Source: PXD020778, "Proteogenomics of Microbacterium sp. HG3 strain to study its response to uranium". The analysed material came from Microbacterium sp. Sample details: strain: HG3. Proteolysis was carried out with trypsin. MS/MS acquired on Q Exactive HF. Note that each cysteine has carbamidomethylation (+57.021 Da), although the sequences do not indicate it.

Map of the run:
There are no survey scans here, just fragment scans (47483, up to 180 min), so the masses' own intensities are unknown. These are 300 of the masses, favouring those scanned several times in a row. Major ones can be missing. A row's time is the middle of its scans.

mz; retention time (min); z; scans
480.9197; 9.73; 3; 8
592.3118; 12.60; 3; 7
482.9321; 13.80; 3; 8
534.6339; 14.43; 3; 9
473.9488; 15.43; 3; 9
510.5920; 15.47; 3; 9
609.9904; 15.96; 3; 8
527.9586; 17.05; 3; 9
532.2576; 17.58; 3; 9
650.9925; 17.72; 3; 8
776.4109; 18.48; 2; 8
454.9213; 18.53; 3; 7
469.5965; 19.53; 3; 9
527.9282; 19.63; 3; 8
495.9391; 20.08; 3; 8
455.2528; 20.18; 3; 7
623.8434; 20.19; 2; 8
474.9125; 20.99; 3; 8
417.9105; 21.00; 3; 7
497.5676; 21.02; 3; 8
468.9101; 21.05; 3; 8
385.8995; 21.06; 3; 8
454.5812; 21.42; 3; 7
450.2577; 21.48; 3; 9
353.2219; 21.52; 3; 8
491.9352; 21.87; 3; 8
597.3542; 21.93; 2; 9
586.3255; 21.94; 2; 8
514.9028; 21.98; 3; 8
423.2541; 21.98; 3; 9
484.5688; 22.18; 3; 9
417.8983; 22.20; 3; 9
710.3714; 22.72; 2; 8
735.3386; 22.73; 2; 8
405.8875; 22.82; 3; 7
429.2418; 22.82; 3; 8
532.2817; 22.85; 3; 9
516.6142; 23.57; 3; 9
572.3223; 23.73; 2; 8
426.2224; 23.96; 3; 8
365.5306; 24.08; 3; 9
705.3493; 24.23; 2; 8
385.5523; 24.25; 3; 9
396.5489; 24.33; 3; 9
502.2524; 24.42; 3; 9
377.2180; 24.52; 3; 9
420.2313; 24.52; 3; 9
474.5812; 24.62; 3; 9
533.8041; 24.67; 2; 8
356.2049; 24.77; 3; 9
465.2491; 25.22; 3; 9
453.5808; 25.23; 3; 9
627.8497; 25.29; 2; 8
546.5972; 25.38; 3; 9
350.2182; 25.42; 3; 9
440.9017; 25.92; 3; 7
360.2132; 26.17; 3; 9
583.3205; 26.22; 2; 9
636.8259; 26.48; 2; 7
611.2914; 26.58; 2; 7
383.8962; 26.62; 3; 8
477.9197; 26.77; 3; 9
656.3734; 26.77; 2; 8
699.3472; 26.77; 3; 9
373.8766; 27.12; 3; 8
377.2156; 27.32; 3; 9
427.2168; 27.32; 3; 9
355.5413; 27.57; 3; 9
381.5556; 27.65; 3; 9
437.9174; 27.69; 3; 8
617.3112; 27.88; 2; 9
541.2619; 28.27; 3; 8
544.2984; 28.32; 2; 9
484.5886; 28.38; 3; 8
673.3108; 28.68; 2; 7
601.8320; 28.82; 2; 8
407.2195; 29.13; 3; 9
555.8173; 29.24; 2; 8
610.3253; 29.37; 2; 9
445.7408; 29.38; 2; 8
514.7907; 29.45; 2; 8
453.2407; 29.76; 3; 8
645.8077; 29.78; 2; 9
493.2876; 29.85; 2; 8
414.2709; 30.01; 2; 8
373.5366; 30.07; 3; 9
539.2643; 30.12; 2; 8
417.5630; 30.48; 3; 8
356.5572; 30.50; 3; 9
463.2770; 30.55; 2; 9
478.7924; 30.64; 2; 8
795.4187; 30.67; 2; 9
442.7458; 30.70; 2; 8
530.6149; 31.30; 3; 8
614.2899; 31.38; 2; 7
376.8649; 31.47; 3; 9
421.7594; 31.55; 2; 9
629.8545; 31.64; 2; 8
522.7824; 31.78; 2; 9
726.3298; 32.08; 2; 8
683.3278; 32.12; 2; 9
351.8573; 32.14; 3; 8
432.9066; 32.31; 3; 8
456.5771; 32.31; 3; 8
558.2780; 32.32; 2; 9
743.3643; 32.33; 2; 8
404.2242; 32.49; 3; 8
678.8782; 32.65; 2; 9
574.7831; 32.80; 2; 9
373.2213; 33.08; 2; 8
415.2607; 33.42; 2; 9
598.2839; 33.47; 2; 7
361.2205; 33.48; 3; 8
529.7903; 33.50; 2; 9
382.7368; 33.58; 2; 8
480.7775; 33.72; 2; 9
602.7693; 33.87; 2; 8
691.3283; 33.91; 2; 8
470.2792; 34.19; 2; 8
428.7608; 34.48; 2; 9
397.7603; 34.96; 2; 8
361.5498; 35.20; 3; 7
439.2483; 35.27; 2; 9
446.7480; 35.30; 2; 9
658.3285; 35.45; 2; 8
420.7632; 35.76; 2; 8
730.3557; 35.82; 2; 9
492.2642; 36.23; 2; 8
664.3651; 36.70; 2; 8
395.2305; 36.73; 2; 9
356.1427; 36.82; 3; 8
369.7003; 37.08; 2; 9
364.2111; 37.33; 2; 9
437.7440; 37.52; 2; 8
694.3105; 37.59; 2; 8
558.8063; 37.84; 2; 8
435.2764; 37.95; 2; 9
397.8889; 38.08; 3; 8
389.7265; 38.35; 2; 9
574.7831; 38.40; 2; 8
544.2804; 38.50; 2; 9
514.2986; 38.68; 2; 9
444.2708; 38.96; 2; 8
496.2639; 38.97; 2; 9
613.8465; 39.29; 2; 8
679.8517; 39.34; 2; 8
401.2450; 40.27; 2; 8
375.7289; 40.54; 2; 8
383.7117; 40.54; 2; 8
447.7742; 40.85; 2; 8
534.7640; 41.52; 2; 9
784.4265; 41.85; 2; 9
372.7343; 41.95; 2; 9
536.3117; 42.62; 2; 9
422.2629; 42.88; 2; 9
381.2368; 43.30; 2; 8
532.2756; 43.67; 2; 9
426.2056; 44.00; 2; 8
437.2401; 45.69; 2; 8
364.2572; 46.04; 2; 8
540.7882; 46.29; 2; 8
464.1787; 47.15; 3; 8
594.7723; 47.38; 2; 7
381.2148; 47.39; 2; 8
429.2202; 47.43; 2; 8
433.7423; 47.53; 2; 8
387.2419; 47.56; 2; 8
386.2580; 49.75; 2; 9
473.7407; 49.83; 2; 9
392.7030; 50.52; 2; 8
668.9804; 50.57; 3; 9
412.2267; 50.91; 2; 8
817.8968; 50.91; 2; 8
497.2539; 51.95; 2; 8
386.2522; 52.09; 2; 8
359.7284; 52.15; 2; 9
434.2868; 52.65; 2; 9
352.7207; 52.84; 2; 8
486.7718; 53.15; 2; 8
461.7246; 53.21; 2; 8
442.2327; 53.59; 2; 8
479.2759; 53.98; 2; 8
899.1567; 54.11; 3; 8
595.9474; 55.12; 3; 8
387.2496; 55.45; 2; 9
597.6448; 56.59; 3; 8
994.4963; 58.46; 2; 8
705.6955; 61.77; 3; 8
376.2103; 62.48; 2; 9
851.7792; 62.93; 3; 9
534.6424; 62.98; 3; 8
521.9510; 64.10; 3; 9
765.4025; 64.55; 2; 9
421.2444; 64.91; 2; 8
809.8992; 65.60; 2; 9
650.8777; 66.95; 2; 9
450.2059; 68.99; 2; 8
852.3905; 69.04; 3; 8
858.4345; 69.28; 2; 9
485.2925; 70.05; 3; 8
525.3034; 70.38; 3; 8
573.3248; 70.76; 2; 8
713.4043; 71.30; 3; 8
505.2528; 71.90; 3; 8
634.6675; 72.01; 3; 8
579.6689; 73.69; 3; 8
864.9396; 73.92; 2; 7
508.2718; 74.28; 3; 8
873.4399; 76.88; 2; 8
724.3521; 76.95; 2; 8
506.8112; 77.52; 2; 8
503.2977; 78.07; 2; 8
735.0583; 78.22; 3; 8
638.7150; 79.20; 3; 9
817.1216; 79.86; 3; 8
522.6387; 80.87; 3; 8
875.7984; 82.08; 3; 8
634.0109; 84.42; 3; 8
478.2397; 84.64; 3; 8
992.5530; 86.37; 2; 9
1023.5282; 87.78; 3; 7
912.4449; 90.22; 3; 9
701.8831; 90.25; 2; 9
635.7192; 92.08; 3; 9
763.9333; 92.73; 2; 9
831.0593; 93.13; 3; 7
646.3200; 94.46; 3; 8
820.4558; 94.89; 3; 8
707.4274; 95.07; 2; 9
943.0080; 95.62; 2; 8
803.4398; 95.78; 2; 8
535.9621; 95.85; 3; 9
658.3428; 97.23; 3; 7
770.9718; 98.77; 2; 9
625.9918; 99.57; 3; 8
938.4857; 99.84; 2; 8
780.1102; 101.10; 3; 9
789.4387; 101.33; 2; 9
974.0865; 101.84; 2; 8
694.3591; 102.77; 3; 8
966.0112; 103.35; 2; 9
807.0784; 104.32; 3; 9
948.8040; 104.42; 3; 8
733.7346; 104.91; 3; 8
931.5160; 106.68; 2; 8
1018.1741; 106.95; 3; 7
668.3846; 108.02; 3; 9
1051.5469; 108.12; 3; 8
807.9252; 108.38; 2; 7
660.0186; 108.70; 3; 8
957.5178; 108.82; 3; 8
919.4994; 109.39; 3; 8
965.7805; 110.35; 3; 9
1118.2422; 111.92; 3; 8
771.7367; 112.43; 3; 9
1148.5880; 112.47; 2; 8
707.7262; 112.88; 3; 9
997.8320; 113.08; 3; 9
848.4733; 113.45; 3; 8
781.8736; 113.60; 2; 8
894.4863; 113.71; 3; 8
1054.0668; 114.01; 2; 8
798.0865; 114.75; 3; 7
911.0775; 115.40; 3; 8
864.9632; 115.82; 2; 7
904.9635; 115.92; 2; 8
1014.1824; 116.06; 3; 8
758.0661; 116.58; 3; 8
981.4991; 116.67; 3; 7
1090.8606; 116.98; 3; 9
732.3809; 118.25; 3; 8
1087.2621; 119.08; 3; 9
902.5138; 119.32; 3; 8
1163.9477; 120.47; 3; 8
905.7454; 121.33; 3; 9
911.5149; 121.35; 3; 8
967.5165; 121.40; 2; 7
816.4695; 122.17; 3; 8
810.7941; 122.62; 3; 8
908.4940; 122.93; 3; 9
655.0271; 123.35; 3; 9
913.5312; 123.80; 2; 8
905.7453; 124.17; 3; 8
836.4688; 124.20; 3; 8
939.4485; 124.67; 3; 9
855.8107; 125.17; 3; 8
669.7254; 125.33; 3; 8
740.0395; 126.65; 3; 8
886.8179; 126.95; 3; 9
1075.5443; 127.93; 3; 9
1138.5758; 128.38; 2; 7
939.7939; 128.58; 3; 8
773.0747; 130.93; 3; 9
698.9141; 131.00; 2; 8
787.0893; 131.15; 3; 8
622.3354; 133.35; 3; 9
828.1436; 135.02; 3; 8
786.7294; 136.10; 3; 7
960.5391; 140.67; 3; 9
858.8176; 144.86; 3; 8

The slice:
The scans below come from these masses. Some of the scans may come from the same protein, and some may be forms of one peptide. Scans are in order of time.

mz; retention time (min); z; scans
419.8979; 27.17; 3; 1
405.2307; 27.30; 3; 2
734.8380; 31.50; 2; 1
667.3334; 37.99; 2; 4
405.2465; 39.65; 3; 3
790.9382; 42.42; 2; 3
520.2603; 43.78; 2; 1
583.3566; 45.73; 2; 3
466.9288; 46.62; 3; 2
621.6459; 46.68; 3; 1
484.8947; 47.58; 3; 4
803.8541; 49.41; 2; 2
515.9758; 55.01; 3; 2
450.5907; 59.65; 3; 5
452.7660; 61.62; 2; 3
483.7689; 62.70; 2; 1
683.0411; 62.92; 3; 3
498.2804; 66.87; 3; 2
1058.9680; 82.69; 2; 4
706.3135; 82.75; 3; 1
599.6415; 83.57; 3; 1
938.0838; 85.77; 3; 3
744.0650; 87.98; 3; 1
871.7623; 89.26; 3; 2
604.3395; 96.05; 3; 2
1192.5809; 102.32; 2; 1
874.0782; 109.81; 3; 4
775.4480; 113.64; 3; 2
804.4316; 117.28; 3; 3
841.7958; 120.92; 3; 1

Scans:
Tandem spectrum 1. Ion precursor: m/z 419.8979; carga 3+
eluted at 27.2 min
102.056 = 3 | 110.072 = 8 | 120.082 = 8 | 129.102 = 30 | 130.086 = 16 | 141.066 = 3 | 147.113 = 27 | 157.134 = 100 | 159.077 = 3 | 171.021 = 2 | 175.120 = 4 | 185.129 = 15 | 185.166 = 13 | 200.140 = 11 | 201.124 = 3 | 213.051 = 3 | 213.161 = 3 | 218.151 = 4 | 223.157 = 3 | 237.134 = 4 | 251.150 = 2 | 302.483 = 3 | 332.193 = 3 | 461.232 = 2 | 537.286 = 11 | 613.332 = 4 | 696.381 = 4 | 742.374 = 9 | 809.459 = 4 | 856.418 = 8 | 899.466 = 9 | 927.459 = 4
Assignment: AIVDRLEENAK (prob. 0.99)
Fragment assignments: imm E (102.06) | y1-H2O (129.10) | y1-NH3 (130.09) | y1 (147.11) | a2 (157.13) | b2 (185.13) | IV-CO internal (185.17) | y2-H2O (200.14) | y2-NH3 (201.12) | IV internal (213.16) | y2 (218.15) | y3 (332.19) | y4 (461.23) | y9^2+ (537.29)

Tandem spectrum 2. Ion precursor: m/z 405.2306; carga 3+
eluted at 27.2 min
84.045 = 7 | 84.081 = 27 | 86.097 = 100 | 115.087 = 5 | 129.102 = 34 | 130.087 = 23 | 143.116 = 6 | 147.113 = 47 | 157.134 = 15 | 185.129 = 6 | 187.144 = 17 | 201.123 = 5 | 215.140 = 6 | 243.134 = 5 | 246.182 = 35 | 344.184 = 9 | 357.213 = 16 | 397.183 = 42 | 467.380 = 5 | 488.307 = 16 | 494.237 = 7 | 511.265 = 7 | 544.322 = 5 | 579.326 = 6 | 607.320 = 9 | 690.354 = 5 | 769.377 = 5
Assignment: unknown

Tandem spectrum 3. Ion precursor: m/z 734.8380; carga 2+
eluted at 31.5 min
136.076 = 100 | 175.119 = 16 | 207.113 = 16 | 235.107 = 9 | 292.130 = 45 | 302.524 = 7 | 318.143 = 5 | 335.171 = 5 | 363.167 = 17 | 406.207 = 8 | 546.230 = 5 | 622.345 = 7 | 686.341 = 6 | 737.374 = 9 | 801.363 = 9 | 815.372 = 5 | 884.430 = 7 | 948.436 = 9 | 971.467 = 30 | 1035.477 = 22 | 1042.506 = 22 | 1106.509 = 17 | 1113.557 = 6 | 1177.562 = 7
Assignment: GAYAASFDM(+15.99)GGLHR (prob. 0.99)
Source protein: FAD-dependent oxidoreductase (NMQ05_14310, A0ACD4B479, Microbacterium maritypicum)
Fragment assignments: imm Y (136.08) | y1 (175.12) | AY-CO internal (207.11) | AY internal (235.11) | b3 (292.13) | a4 (335.17) | b4 (363.17) | y6-CH4SO (622.35) | y6 (686.34) | y7-CH4SO (737.37) | y7 (801.36) | y8 (948.44) | y9-CH4SO (971.47) | y9 (1035.48) | y10-CH4SO (1042.51) | y10 (1106.51)

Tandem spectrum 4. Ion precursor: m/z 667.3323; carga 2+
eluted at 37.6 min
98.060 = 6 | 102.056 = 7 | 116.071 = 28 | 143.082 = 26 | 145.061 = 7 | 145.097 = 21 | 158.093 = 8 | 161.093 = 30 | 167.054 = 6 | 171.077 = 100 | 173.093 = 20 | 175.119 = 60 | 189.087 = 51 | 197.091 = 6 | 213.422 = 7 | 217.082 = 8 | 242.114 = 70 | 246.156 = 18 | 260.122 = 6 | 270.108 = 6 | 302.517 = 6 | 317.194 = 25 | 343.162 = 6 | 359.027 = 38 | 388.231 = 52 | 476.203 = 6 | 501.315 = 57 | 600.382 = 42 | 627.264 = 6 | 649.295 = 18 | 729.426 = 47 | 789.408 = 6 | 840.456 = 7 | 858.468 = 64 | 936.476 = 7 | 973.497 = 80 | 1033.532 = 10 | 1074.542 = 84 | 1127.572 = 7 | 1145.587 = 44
Assignment: STATDEEVLAAAR (prob. 0.99)
Source protein: ABC transporter ATP-binding protein/permease (NMQ05_16250, A0ACD4B4T5, Microbacterium maritypicum)
Fragment assignments: imm E (102.06) | AA internal (143.08) | TA-CO internal (145.10) | y1-NH3 (158.09) | a2 (161.09) | b2-H2O (171.08) | TA internal (173.09) | y1 (175.12) | b2 (189.09) | TD internal (217.08) | b3-H2O (242.11) | y2 (246.16) | b3 (260.12) | y3 (317.19) | b4-H2O (343.16) | y4 (388.23) | b5 (476.20) | y5 (501.32) | y6 (600.38) | y7 (729.43) | y8-H2O (840.46) | y8 (858.47) | y9 (973.50) | y10 (1074.54) | y11-H2O (1127.57) | y11 (1145.59)

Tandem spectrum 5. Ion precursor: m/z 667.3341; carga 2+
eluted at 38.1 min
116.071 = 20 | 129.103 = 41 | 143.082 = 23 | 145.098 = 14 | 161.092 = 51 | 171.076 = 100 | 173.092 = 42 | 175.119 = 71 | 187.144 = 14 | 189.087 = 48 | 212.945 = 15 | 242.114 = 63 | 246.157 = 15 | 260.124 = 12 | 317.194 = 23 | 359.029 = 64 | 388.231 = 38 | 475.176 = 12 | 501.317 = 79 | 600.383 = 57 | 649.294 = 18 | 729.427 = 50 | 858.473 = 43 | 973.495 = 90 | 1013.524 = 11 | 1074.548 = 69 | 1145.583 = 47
The same precursor as scan 4. The peaks in common include that scan's y4, y5, y6, y7, y8, y9, y10 and y11.
Assignment: STATDEEVLAAAR (prob. 0.99)
Source protein: ABC transporter ATP-binding protein/permease (NMQ05_16250, A0ACD4B4T5, Microbacterium maritypicum)
Fragment assignments: AA internal (143.08) | TA-CO internal (145.10) | a2 (161.09) | b2-H2O (171.08) | TA internal (173.09) | y1 (175.12) | b2 (189.09) | b3-H2O (242.11) | y2 (246.16) | b3 (260.12) | y3 (317.19) | y4 (388.23) | y5 (501.32) | y6 (600.38) | y7 (729.43) | y8 (858.47) | y9 (973.50) | y10 (1074.55) | y11 (1145.58)

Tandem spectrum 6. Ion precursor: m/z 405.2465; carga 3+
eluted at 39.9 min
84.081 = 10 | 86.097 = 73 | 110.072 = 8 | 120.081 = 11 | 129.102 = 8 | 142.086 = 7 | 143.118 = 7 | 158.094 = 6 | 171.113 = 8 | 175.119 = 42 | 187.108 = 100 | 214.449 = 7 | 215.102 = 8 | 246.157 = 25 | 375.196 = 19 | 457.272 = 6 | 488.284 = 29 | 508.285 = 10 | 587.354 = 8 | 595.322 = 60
Assignment: KAGLSVAVLEAR (prob. 0.99)
Source protein: FAD-dependent oxidoreductase (NMQ05_14310, A0ACD4B479, Microbacterium maritypicum)
Fragment assignments: imm K-NH3 (84.08) | imm L/I (86.10) | GL-CO internal (143.12) | y1-NH3 (158.09) | GL internal (171.11) | y1 (175.12) | SV internal (187.11) | y2 (246.16) | y3 (375.20) | b5 (457.27) | y4 (488.28) | y5 (587.35)

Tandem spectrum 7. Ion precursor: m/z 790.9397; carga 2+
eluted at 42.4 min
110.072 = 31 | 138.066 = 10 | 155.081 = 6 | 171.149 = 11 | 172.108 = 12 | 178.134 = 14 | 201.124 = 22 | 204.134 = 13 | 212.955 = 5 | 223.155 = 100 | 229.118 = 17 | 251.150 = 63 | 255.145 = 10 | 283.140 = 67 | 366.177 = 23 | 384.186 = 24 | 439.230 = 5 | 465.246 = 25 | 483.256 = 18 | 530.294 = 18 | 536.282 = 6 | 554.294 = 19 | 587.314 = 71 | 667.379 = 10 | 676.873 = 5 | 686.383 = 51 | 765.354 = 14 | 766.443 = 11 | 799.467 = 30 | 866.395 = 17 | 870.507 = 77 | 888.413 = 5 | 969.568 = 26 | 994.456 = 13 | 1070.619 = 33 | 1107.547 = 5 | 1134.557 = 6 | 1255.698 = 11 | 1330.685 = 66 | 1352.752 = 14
Assignment: VEPGQTVAIVGPTGAGK (prob. 0.99)
Source protein: ABC transporter ATP-binding protein/permease (NMQ05_16250, A0ACD4B4T5, Microbacterium maritypicum)
Fragment assignments: a2 (201.12) | y2 (204.13) | b2 (229.12) | PGQ internal (283.14) | PGQT internal (384.19) | PGQTV internal (483.26) | y6 (530.29) | PGQTVA internal (554.29) | y7 (587.31) | y15^2+ (676.87) | y8 (686.38) | y9 (799.47) | y10 (870.51) | y11 (969.57) | y12 (1070.62) | y14 (1255.70) | y15 (1352.75)
Likely interfering peptide: VVEM(+15.99)LQTGEFQER (2+), giving y6 (765.35) | y7 (866.40) | y8 (994.46) | y9 (1107.55)

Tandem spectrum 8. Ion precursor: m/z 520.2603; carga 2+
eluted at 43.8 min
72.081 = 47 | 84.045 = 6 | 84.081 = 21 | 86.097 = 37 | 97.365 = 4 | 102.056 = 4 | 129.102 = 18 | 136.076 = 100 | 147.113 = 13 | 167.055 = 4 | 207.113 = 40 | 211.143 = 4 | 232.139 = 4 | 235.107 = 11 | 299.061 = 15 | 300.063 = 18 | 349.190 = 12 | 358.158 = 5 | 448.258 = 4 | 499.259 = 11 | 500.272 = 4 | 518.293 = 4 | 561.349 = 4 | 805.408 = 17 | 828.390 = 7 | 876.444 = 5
Assignment: YADELVAMK (prob. 0.99)
Source protein: ABC transporter ATP-binding protein (NMQ05_01610, A0ACD4B6V6, Microbacterium maritypicum)
Fragment assignments: imm V (72.08) | imm E-H2O (84.05) | imm K-NH3 (84.08) | imm L/I (86.10) | imm E (102.06) | y1-H2O (129.10) | imm Y (136.08) | y1 (147.11) | a2 (207.11) | b2 (235.11) | y3 (349.19) | DEL internal (358.16) | y4 (448.26) | y7 (805.41) | y8 (876.44)

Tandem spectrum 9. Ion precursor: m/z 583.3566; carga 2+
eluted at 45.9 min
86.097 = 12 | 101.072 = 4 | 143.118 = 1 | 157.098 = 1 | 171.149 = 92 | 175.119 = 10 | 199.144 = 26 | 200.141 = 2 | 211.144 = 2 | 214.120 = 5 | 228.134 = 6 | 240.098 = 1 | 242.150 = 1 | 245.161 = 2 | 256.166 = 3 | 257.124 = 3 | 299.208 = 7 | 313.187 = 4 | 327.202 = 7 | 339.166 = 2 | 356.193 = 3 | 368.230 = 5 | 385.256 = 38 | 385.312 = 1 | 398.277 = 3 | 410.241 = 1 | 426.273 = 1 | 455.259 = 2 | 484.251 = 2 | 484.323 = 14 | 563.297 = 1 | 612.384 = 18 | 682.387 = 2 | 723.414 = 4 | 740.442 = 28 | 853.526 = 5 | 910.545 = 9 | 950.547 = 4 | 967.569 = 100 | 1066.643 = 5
Assignment: VVGGLQQVPLR (prob. 0.99)
Source protein: FAD-dependent oxidoreductase (NMQ05_14310, A0ACD4B479, Microbacterium maritypicum)
Fragment assignments: imm L/I (86.10) | imm Q (101.07) | VG internal (157.10) | a2 (171.15) | y1 (175.12) | b2 (199.14) | QV-CO internal (200.14) | PL internal (211.14) | VGG internal (214.12) | QV internal (228.13) | LQ internal (242.15) | b3 (256.17) | QQ internal (257.12) | b4 (313.19) | VGGL internal (327.20) | QQV internal (356.19) | y3-NH3 (368.23) | y3 (385.26) | a5 (398.28) | b5 (426.27) | y4 (484.32) | y5 (612.38) | b7 (682.39) | y6-NH3 (723.41) | y6 (740.44) | y7 (853.53) | y8 (910.55) | y9-NH3 (950.55) | y9 (967.57) | y10 (1066.64)

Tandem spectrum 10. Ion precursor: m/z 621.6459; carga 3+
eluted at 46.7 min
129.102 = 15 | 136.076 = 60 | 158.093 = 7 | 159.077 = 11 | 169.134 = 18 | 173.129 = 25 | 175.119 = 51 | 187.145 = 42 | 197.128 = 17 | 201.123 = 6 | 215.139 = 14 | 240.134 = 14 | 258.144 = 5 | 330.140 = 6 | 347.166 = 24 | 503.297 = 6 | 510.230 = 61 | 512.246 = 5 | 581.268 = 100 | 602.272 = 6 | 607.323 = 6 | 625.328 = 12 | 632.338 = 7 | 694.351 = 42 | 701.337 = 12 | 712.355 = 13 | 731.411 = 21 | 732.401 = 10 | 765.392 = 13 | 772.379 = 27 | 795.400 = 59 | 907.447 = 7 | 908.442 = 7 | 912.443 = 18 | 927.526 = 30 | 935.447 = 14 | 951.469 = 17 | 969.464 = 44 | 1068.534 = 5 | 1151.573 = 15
Assignment: TVSHSLSAEGVTLAYGDR (prob. 0.99)
Source protein: ABC transporter ATP-binding protein (NMQ05_01610, A0ACD4B6V6, Microbacterium maritypicum)
Fragment assignments: imm Y (136.08) | y1-NH3 (158.09) | SA internal (159.08) | a2 (173.13) | y1 (175.12) | TL-CO internal (187.15) | TL-H2O internal (197.13) | b2 (201.12) | TL internal (215.14) | GVT-H2O internal (240.13) | GVT internal (258.14) | y3-NH3 (330.14) | y3 (347.17) | y4 (510.23) | b5 (512.25) | y5 (581.27) | b6-H2O (607.32) | b6 (625.33) | y6 (694.35) | b8-H2O (765.39) | y7 (795.40) | b9 (912.44) | b10 (969.46) | b11 (1068.53) | y11 (1151.57)
Likely interfering peptide: RAGGEMVAYPVVETVQR (3+), giving y4 (503.30) | b6 (602.27) | y5 (632.34) | b7 (701.34) | b8 (772.38) | y8 (927.53)

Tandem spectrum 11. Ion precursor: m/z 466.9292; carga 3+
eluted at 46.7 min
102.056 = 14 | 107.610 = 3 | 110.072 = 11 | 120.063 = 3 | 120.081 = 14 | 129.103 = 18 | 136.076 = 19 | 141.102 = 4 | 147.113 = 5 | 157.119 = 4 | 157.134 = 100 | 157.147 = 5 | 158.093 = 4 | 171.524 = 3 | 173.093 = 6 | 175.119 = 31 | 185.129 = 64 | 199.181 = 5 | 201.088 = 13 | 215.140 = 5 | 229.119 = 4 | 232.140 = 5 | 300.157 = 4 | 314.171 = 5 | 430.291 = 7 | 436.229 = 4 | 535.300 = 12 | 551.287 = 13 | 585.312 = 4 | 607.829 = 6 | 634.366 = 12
Assignment: ALIAELDAGDRVR (prob. 0.90)
Fragment assignments: imm E (102.06) | a2 (157.13) | y1-NH3 (158.09) | AE-CO internal (173.09) | y1 (175.12) | b2 (185.13) | AE internal (201.09) | LD internal (229.12) | LDA internal (300.16) | IAE internal (314.17) | y3 (430.29) | y10^2+ (551.29) | y5-NH3 (585.31) | y11^2+ (607.83)

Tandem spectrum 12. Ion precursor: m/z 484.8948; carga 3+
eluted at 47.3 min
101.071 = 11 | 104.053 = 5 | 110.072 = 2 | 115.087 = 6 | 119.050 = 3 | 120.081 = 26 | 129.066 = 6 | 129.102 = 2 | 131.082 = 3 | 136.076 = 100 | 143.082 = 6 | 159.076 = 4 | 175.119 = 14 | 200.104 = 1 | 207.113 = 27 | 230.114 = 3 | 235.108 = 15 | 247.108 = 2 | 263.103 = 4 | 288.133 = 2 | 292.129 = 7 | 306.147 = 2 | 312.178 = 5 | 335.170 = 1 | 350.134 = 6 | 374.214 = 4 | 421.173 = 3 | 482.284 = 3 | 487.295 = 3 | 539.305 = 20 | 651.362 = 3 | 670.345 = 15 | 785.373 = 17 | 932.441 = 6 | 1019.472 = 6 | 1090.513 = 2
Relative to scan 3, the neutral mass is about 16.00 Da lighter. Shared peaks include scan 3's b3 and y1. Shifted by that mass: that scan's y6 to 670.35, y7 to 785.37, y8 to 932.44, y9 to 1019.47, y10 to 1090.51.
Assignment: GAYAASFDMGGLHR (prob. 0.99)
Source protein: FAD-dependent oxidoreductase (NMQ05_14310, A0ACD4B479, Microbacterium maritypicum)
Fragment assignments: a2 (101.07) | imm M (104.05) | imm H (110.07) | AA-CO internal (115.09) | imm F (120.08) | b2 (129.07) | AS-CO internal (131.08) | imm Y (136.08) | AA internal (143.08) | AS internal (159.08) | y1 (175.12) | AY-CO internal (207.11) | AAS internal (230.11) | AY internal (235.11) | FD internal (263.10) | b3 (292.13) | AYA internal (306.15) | y2 (312.18) | SFD internal (350.13) | ASFD internal (421.17) | y4 (482.28) | y5 (539.31) | y6 (670.35) | y7 (785.37) | y8 (932.44) | y9 (1019.47) | y10 (1090.51)

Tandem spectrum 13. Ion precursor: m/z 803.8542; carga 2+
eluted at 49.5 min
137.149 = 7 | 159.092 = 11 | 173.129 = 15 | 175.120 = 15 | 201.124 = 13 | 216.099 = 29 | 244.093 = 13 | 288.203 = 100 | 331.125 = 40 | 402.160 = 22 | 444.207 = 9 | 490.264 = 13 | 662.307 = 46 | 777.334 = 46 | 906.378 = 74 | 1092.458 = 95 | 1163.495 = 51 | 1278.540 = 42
Assignment: ISQDAWEDGDSDLR (prob. 0.99)
Fragment assignments: imm W (159.09) | a2 (173.13) | y1 (175.12) | b2 (201.12) | SQ internal (216.10) | QD internal (244.09) | y2 (288.20) | SQD internal (331.13) | SQDA internal (402.16) | b4 (444.21) | y4 (490.26) | y6 (662.31) | y7 (777.33) | y8 (906.38) | y9 (1092.46) | y10 (1163.50) | y11 (1278.54)

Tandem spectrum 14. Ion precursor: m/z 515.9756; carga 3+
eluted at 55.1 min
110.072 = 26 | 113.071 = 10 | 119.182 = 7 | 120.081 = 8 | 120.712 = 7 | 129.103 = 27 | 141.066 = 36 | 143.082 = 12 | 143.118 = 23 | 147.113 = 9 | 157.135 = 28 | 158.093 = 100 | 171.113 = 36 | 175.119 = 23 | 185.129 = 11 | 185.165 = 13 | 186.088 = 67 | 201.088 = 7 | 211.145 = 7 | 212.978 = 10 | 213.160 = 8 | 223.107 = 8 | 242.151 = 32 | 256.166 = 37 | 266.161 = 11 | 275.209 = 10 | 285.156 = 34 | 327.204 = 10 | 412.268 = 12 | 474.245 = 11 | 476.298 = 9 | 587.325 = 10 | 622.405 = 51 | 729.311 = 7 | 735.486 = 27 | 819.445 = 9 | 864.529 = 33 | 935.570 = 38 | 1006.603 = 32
Assignment: NAVAALAAELPLHKK (prob. 0.99)
Fragment assignments: imm H (110.07) | y1-H2O (129.10) | AA internal (143.08) | AV-CO internal (143.12) | y1 (147.11) | AL-CO internal (157.14) | a2 (158.09) | AV internal (171.11) | AL internal (185.13) | b2 (186.09) | AE internal (201.09) | LP internal (211.15) | AVA internal (242.15) | AAL internal (256.17) | HK internal (266.16) | y2 (275.21) | b3 (285.16) | AALA internal (327.20) | y3 (412.27) | PLHK internal (476.30) | y5 (622.41) | y6 (735.49) | y7 (864.53) | y8 (935.57) | y9 (1006.60)

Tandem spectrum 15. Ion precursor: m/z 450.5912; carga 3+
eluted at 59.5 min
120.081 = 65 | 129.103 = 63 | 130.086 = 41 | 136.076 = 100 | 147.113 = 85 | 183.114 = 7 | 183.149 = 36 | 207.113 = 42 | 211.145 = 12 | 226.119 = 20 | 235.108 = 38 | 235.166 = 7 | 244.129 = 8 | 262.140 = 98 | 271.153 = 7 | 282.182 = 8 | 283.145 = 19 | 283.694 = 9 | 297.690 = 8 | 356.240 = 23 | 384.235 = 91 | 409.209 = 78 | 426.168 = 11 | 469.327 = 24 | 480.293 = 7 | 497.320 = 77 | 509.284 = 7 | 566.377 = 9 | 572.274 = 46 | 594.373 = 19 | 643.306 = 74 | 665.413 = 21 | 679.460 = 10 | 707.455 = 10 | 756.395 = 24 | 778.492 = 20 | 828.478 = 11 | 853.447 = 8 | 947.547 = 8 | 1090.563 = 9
Assignment: INRLPLAYFDK (prob. 0.99)
Source protein: ABC transporter ATP-binding protein/permease (NMQ05_16250, A0ACD4B4T5, Microbacterium maritypicum)
Fragment assignments: imm F (120.08) | y1-H2O (129.10) | y1-NH3 (130.09) | imm Y (136.08) | y1 (147.11) | LP-CO internal (183.15) | AY-CO internal (207.11) | LP internal (211.15) | AY internal (235.11) | y2-H2O (244.13) | y2 (262.14) | NR internal (271.15) | PLA internal (282.18) | b5^2+ (297.69) | a3 (356.24) | b3 (384.24) | y3 (409.21) | YFD internal (426.17) | a4 (469.33) | b4-NH3 (480.29) | b4 (497.32) | a5 (566.38) | y4 (572.27) | b5 (594.37) | y5 (643.31) | a6 (679.46) | b6 (707.46) | y6 (756.40) | b7 (778.49) | y7 (853.45)

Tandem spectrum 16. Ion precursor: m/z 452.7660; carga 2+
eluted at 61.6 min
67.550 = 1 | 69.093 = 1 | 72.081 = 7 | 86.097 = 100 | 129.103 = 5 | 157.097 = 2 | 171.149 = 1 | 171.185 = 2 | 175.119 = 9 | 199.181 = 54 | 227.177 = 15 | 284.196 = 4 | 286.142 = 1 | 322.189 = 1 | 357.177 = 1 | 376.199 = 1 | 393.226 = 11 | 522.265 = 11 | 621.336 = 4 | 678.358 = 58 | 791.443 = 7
Assignment: LLGVEAFR (prob. 0.99)
Fragment assignments: imm V (72.08) | imm L/I (86.10) | GV-CO internal (129.10) | GV internal (157.10) | y1 (175.12) | a2 (199.18) | b2 (227.18) | b3 (284.20) | GVE internal (286.14) | y2 (322.19) | GVEA internal (357.18) | y3-NH3 (376.20) | y3 (393.23) | y4 (522.27) | y5 (621.34) | y6 (678.36) | y7 (791.44)

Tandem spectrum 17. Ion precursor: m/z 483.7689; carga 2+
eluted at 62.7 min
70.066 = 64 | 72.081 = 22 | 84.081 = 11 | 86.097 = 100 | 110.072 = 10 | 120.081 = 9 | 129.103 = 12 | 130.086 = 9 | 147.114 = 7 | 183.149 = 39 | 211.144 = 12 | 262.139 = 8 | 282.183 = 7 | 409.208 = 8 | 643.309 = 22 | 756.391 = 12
Against scan 15, the neutral mass is about 383.23 Da lighter. Recurring here: scan 15's y1, y2, y3, y5 and y6. Shifted by that mass: scan 15's b5 to 211.14 (b2 here).
Assignment: LPLAYFDK (prob. 0.99)
Source protein: ABC transporter ATP-binding protein/permease (NMQ05_16250, A0ACD4B4T5, Microbacterium maritypicum)
Fragment assignments: imm P (70.07) | imm K-NH3 (84.08) | imm L/I (86.10) | imm F (120.08) | y1-H2O (129.10) | y1-NH3 (130.09) | y1 (147.11) | a2 (183.15) | b2 (211.14) | y2 (262.14) | PLA internal (282.18) | y3 (409.21) | y5 (643.31) | y6 (756.39)

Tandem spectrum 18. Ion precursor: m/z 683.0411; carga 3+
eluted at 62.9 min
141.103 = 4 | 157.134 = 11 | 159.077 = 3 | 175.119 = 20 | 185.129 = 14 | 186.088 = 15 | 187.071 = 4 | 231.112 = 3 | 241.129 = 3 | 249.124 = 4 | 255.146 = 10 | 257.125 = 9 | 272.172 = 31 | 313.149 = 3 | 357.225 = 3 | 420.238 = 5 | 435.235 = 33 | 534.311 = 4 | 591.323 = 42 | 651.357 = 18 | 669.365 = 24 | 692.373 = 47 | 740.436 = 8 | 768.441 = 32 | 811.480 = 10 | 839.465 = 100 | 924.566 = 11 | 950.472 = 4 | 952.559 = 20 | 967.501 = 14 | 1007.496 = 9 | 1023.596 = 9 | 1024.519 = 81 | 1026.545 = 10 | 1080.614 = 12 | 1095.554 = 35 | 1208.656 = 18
Assignment: TRVPAGSVALAGQFTGVYPR (prob. 0.99)
Fragment assignments: AL-CO internal (157.13) | TG internal (159.08) | y1 (175.12) | AL internal (185.13) | GQ internal (186.09) | FT-H2O internal (231.11) | b2-NH3 (241.13) | FT internal (249.12) | y2-NH3 (255.15) | AGQ internal (257.13) | y2 (272.17) | PAGS internal (313.15) | b3 (357.23) | b9^2+ (420.24) | y3 (435.24) | y4 (534.31) | y5 (591.32) | b7-H2O (651.36) | b7 (669.37) | y6 (692.37) | a8 (740.44) | b8 (768.44) | a9 (811.48) | b9 (839.47) | a10 (924.57) | y8-NH3 (950.47) | b10 (952.56) | y8 (967.50) | y9-NH3 (1007.50) | b11 (1023.60) | y9 (1024.52) | b12 (1080.61) | y10 (1095.55)

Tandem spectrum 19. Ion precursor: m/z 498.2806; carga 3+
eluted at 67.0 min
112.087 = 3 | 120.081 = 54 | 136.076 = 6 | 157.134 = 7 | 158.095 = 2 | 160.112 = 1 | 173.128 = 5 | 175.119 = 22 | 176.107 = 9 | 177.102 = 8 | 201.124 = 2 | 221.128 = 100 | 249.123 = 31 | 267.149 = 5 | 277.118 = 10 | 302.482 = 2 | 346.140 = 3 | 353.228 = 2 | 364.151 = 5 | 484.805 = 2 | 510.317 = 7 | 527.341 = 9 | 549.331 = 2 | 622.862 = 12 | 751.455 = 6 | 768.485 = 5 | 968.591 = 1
Assignment: TFFESIGAIPVRR (prob. 0.99)
Source protein: 1-acyl-sn-glycerol-3-phosphate acyltransferase (NMQ05_10675, A0ACD4B290, Microbacterium maritypicum)
Fragment assignments: imm R-NH3 (112.09) | imm F (120.08) | y1-NH3 (158.10) | SI-CO internal (173.13) | y1 (175.12) | SI internal (201.12) | a2 (221.13) | b2 (249.12) | FE internal (277.12) | FES-H2O internal (346.14) | PVR internal (353.23) | FES internal (364.15) | y9^2+ (484.81) | y4-NH3 (510.32) | y4 (527.34) | y10^2+ (549.33) | y11^2+ (622.86) | y7-NH3 (751.46) | y7 (768.49) | y9 (968.59)

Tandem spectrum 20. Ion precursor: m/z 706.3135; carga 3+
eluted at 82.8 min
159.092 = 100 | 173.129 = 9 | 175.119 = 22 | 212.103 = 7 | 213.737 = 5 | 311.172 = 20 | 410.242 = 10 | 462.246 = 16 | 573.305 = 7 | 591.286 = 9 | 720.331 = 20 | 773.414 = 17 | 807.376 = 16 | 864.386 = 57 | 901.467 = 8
Assignment: NPVVYYESDWGSEEWTR (prob. 0.99)
Source protein: FAD-dependent oxidoreductase (NMQ05_14310, A0ACD4B479, Microbacterium maritypicum)
Fragment assignments: imm W (159.09) | y1 (175.12) | b2 (212.10) | b3 (311.17) | b4 (410.24) | y3 (462.25) | b5 (573.31) | y4 (591.29) | y5 (720.33) | y7 (864.39)

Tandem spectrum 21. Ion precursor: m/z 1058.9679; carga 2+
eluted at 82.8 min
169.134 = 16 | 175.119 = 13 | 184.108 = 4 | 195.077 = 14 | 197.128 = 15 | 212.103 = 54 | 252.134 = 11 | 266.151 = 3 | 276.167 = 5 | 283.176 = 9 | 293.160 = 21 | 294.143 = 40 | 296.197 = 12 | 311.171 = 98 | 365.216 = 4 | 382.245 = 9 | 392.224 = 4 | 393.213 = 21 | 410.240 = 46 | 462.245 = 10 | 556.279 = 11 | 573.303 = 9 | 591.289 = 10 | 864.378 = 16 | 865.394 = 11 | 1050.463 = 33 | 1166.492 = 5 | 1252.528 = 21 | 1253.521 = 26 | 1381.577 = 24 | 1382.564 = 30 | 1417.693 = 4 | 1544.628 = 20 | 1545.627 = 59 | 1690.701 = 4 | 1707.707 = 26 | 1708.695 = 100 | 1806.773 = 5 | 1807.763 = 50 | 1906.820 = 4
Same neutral mass as scan 20, at another charge and at about the same time. Recurring here: scan 20's b2, b3, b4, b5, y1, y3, y4 and y7.
Assignment: NPVVYYESDWGSEEWTR (prob. 0.99)
Source protein: FAD-dependent oxidoreductase (NMQ05_14310, A0ACD4B479, Microbacterium maritypicum)
Fragment assignments: PV-CO internal (169.13) | y1 (175.12) | a2 (184.11) | b2-NH3 (195.08) | PV internal (197.13) | b2 (212.10) | y2 (276.17) | a3 (283.18) | b3-H2O (293.16) | b3-NH3 (294.14) | PVV internal (296.20) | b3 (311.17) | a4 (382.25) | b4-H2O (392.22) | b4-NH3 (393.21) | b4 (410.24) | y3 (462.25) | b5-NH3 (556.28) | b5 (573.30) | y4 (591.29) | y7 (864.38) | y8 (1050.46) | y10 (1252.53) | y10 isotope (1253.52) | y11 (1381.58) | y12 (1544.63) | y13 (1707.71) | y14 (1806.77)

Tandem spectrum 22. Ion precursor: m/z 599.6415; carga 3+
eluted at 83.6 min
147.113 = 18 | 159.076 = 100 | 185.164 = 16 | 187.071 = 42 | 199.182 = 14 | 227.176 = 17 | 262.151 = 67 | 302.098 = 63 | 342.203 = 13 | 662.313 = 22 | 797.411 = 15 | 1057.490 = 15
Assignment: DADLILVMEHGDIVEK (prob. 0.90)
Source protein: ABC transporter ATP-binding protein/permease (NMQ05_16250, A0ACD4B4T5, Microbacterium maritypicum)
Fragment assignments: y1 (147.11) | a2 (159.08) | b2 (187.07) | LI-CO internal (199.18) | LI internal (227.18) | b3 (302.10) | DLI internal (342.20) | y7 (797.41) | y9 (1057.49)

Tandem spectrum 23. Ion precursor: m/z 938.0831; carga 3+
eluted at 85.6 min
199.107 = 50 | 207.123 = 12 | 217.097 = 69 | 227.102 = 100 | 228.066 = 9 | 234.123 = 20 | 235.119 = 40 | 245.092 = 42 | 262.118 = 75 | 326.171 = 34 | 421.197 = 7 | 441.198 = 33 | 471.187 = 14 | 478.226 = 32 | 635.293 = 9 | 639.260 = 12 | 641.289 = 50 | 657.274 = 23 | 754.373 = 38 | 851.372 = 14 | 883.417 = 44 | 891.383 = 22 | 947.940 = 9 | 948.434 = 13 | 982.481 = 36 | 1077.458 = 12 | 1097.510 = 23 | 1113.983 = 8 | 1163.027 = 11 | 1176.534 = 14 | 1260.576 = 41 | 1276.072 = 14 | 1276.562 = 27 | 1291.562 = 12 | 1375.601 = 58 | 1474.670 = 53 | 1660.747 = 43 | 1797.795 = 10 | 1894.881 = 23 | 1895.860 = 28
Assignment: FNPEVDSEPHWVDYDVELYSTDR (prob. 0.99)
Fragment assignments: PE-CO internal (199.11) | PH-CO internal (207.12) | PE internal (227.10) | a2 (234.12) | PH internal (235.12) | b2-NH3 (245.09) | b2 (262.12) | PEV internal (326.17) | PHW internal (421.20) | PEVD internal (441.20) | b4-NH3 (471.19) | y4 (478.23) | PHWVD internal (635.29) | y5 (641.29) | PEVDSE internal (657.27) | y6 (754.37) | y7 (883.42) | y15^2+ (947.94) | y15^2+ isotope (948.43) | y8 (982.48) | y9 (1097.51) | y19^2+ (1163.03) | y10 (1260.58) | y21^2+ (1276.07) | y11 (1375.60) | y12 (1474.67) | y13 (1660.75) | y14 (1797.80)

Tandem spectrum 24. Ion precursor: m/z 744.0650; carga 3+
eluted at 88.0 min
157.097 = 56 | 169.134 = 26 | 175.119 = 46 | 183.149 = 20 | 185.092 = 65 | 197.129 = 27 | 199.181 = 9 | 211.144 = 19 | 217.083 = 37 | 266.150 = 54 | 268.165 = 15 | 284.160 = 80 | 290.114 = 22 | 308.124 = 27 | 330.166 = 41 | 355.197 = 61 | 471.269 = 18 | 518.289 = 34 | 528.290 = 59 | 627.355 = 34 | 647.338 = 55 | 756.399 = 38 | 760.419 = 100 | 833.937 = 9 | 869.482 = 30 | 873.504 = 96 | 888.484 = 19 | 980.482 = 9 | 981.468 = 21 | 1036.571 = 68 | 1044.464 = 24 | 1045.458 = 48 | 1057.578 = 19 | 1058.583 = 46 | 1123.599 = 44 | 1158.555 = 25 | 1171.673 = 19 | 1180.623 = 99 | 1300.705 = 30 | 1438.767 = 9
Assignment: SPVAPLPMHGFNLLEVGPAGAR (prob. 0.90)
Fragment assignments: a2 (157.10) | y1 (175.12) | b2 (185.09) | b3-H2O (266.15) | PVA internal (268.17) | b3 (284.16) | b4 (355.20) | y5 (471.27) | y6 (528.29) | y7 (627.36) | y8 (756.40) | y9 (869.48) | y13 (1300.71)
Likely interfering peptide: SGYGSYLLETLER (2+), giving b3 (308.12) | y4 (518.29) | y5 (647.34) | y6 (760.42) | y7 (873.50) | y8 (1036.57) | y9 (1123.60) | y10 (1180.62)

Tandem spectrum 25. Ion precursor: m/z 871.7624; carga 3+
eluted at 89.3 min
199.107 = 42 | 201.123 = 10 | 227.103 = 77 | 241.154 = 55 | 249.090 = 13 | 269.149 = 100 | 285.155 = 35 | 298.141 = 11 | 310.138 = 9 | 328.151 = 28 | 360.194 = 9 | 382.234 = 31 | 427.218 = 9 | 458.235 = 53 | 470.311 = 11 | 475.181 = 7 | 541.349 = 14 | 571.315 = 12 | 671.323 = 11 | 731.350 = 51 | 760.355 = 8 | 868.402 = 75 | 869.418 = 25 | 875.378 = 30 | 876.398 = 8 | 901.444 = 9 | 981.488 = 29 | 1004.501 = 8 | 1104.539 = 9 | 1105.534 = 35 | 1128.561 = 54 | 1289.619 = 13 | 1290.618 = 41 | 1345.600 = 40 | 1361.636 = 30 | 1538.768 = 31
Assignment: VTPETM(+15.99)TLADPEAIFIHCLPADR (prob. 0.90)
Fragment assignments: b2 (201.12) | PEA internal (298.14) | TPE-H2O internal (310.14) | TPE internal (328.15) | b4 (427.22) | y4 (458.24) | y5 (571.32) | y6 (731.35) | y7 (868.40) | y8 (981.49) | y9 (1128.56) | y13 (1538.77)

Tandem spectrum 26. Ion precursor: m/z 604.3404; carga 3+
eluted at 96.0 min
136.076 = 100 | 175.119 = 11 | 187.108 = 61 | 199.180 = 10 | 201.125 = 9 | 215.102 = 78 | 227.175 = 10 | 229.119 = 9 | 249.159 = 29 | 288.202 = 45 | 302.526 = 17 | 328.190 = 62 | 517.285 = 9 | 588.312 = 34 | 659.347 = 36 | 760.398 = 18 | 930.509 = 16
Assignment: DVLIIGAGAAGLTAANDLR (prob. 0.90)
Source protein: FAD-dependent oxidoreductase (NMQ05_14310, A0ACD4B479, Microbacterium maritypicum)
Fragment assignments: y1 (175.12) | a2 (187.11) | LI-CO internal (199.18) | DL-CO internal (201.13) | b2 (215.10) | LI internal (227.18) | DL internal (229.12) | y2 (288.20) | b3 (328.19) | y5 (588.31) | y6 (659.35) | y7 (760.40) | y9 (930.51)

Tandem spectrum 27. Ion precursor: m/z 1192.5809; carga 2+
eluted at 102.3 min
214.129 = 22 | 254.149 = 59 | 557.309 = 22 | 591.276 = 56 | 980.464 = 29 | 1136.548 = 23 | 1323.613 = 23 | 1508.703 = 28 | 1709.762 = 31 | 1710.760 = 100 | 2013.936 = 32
Assignment: GTLVGFVSDANADGVFELSAEER selected as M+1 (prob. 0.50); GTLVGFVSDAN(+0.98)ADGVFELSAEER (prob. 0.10)
The 1 Da shift has two readings: isotope or deamidation.
Source protein: FAD-dependent oxidoreductase (NMQ05_14310, A0ACD4B479, Microbacterium maritypicum), if the peptide is right
Fragment assignments, assuming the first: b3-H2O (254.15) | b6-H2O (557.31) | y5 (591.28) | y8 (980.46) | y10 (1136.55) | y16 (1709.76) | y16 isotope (1710.76)

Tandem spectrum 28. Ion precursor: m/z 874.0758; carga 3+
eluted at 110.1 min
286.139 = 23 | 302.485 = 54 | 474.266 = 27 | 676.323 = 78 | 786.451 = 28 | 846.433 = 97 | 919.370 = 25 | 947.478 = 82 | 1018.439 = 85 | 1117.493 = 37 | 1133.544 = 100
Assignment: WSTHDYEVVADALDATGISDLADR (prob. 0.90)
Source protein: ABC transporter ATP-binding protein (NMQ05_01610, A0ACD4B6V6, Microbacterium maritypicum)
Fragment assignments: VAD internal (286.14) | y4 (474.27) | y6 (676.32) | y8 (846.43) | b7 (919.37) | y9 (947.48) | b8 (1018.44) | b9 (1117.49) | y11 (1133.54)

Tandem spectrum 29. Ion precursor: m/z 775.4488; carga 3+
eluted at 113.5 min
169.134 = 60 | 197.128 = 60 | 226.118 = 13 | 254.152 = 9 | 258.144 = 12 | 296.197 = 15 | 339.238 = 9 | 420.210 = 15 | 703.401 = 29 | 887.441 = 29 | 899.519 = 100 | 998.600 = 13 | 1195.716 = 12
Assignment: TGVAFLALQTGAPVVPVGLIGTDK (prob. 0.60)
Source protein: 1-acyl-sn-glycerol-3-phosphate acyltransferase (NMQ05_10675, A0ACD4B290, Microbacterium maritypicum), if the peptide is right
Fragment assignments: PV-CO internal (169.13) | PV internal (197.13) | GAP internal (226.12) | PVG internal (254.15) | b3 (258.14) | PVV internal (296.20) | y4 (420.21) | y7 (703.40) | y9 (899.52) | y10 (998.60)

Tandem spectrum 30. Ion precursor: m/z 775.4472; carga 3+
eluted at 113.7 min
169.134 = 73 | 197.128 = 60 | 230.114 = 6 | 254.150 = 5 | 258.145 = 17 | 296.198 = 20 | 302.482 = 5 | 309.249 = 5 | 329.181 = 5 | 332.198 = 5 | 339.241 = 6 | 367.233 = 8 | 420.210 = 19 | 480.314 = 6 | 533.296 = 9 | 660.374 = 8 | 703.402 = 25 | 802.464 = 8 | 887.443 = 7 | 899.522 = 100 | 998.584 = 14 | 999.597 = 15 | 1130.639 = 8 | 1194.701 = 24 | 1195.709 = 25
Assignment: TGVAFLALQTGAPVVPVGLIGTDK (prob. 0.90)
Source protein: 1-acyl-sn-glycerol-3-phosphate acyltransferase (NMQ05_10675, A0ACD4B290, Microbacterium maritypicum)
Fragment assignments: PV-CO internal (169.13) | PV internal (197.13) | QT internal (230.11) | PVG internal (254.15) | b3 (258.15) | PVV internal (296.20) | b4 (329.18) | AFL internal (332.20) | APVV internal (367.23) | y4 (420.21) | y5 (533.30) | b7 (660.37) | y7 (703.40) | y8 (802.46) | y9 (899.52) | y10 (998.58) | b12 (1130.64) | y12 (1194.70) | y12 isotope (1195.71)

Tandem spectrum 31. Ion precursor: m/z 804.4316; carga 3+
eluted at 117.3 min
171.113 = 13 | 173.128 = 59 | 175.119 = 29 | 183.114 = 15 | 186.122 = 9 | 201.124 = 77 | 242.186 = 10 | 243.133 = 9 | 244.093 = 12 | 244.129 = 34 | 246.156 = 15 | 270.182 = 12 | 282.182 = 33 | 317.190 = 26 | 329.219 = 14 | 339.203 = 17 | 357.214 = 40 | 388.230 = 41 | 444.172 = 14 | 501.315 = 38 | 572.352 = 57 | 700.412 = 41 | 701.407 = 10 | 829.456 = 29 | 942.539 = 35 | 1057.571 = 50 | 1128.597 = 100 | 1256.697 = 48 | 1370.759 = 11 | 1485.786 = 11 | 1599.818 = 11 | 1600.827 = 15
Assignment: LSVGIENVDDLKADLEQALAAAR (prob. 0.99)
Fragment assignments: GI internal (171.11) | a2 (173.13) | y1 (175.12) | b2-H2O (183.11) | b2 (201.12) | LK internal (242.19) | IE internal (243.13) | EN internal (244.09) | SVG internal (244.13) | y2 (246.16) | VGI internal (270.18) | b3-H2O (282.18) | y3 (317.19) | a4 (329.22) | b4-H2O (339.20) | b4 (357.21) | y4 (388.23) | NVDD internal (444.17) | y5 (501.32) | y6 (572.35) | y7 (700.41) | y8 (829.46) | y9 (942.54) | y10 (1057.57) | y11 (1128.60) | y12 (1256.70)

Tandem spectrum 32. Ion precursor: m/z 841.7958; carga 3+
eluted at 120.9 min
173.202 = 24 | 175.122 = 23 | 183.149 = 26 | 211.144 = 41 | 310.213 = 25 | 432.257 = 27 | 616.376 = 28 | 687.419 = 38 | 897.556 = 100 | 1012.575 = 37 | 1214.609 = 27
Assignment: LDLPLVVATTTNASDDPIAALAVSR (prob. 0.90)
Fragment assignments: y1 (175.12) | LP-CO internal (183.15) | LP internal (211.14) | PLV internal (310.21) | y4 (432.26) | y6 (616.38) | y7 (687.42) | y9 (897.56) | y10 (1012.58)

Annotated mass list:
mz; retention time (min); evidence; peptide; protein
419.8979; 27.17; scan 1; AIVDRLEENAK; -
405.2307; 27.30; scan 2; unknown; -
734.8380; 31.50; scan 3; GAYAASFDM(+15.99)GGLHR; FAD-dependent oxidoreductase (A0ACD4B479)
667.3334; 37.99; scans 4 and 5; STATDEEVLAAAR; ABC transporter ATP-binding protein/permease (A0ACD4B4T5)
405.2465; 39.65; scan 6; KAGLSVAVLEAR; FAD-dependent oxidoreductase (A0ACD4B479)
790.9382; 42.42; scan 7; VEPGQTVAIVGPTGAGK; ABC transporter ATP-binding protein/permease (A0ACD4B4T5)
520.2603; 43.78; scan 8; YADELVAMK; ABC transporter ATP-binding protein (A0ACD4B6V6)
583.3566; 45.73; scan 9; VVGGLQQVPLR; FAD-dependent oxidoreductase (A0ACD4B479)
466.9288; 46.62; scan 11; ALIAELDAGDRVR; -
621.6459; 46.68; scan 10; TVSHSLSAEGVTLAYGDR; ABC transporter ATP-binding protein (A0ACD4B6V6)
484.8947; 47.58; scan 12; GAYAASFDMGGLHR; FAD-dependent oxidoreductase (A0ACD4B479)
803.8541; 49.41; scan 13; ISQDAWEDGDSDLR; -
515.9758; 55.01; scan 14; NAVAALAAELPLHKK; -
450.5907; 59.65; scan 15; INRLPLAYFDK; ABC transporter ATP-binding protein/permease (A0ACD4B4T5)
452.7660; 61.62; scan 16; LLGVEAFR; -
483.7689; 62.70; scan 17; LPLAYFDK; ABC transporter ATP-binding protein/permease (A0ACD4B4T5)
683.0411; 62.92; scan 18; TRVPAGSVALAGQFTGVYPR; -
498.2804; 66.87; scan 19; TFFESIGAIPVRR; 1-acyl-sn-glycerol-3-phosphate acyltransferase (A0ACD4B290)
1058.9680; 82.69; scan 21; NPVVYYESDWGSEEWTR; FAD-dependent oxidoreductase (A0ACD4B479)
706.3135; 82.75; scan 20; NPVVYYESDWGSEEWTR; FAD-dependent oxidoreductase (A0ACD4B479)
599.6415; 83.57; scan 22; DADLILVMEHGDIVEK; ABC transporter ATP-binding protein/permease (A0ACD4B4T5)
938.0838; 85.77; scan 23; FNPEVDSEPHWVDYDVELYSTDR; -
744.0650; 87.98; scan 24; SPVAPLPMHGFNLLEVGPAGAR; -
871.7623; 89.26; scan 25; VTPETM(+15.99)TLADPEAIFIHCLPADR; -
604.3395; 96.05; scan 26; DVLIIGAGAAGLTAANDLR; FAD-dependent oxidoreductase (A0ACD4B479)
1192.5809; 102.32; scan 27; GTLVGFVSDANADGVFELSAEER selected as M+1 (only a guess); FAD-dependent oxidoreductase (A0ACD4B479), if the peptide is right
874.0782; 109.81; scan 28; WSTHDYEVVADALDATGISDLADR; ABC transporter ATP-binding protein (A0ACD4B6V6)
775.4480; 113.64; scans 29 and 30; TGVAFLALQTGAPVVPVGLIGTDK; 1-acyl-sn-glycerol-3-phosphate acyltransferase (A0ACD4B290)
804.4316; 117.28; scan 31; LSVGIENVDDLKADLEQALAAAR; -
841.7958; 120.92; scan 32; LDLPLVVATTTNASDDPIAALAVSR; -

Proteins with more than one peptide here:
- Scans 3, 6, 9, 12, 20, 21 and 26: 5 peptides of FAD-dependent oxidoreductase (NMQ05_14310, A0ACD4B479, Microbacterium maritypicum). These scans cover residues 7-37, 210-220 and 375-405 of its 460 residues. Scan 27 may belong here too.
- Scans 4, 5, 7, 15, 17 and 22: 5 peptides of ABC transporter ATP-binding protein/permease (NMQ05_16250, A0ACD4B4T5, Microbacterium maritypicum). These scans cover residues 210-220, 469-485, 545-557 and 646-661 of its 753 residues.
- Scans 8, 10 and 28: 3 peptides of ABC transporter ATP-binding protein (NMQ05_01610, A0ACD4B6V6, Microbacterium maritypicum). These scans cover residues 2-19, 115-138 and 209-217 of its 266 residues.
- Scans 19 and 30: 2 peptides of 1-acyl-sn-glycerol-3-phosphate acyltransferase (NMQ05_10675, A0ACD4B290, Microbacterium maritypicum). These scans cover residues 107-119 and 161-184 of its 265 residues. Scan 29 may belong here too.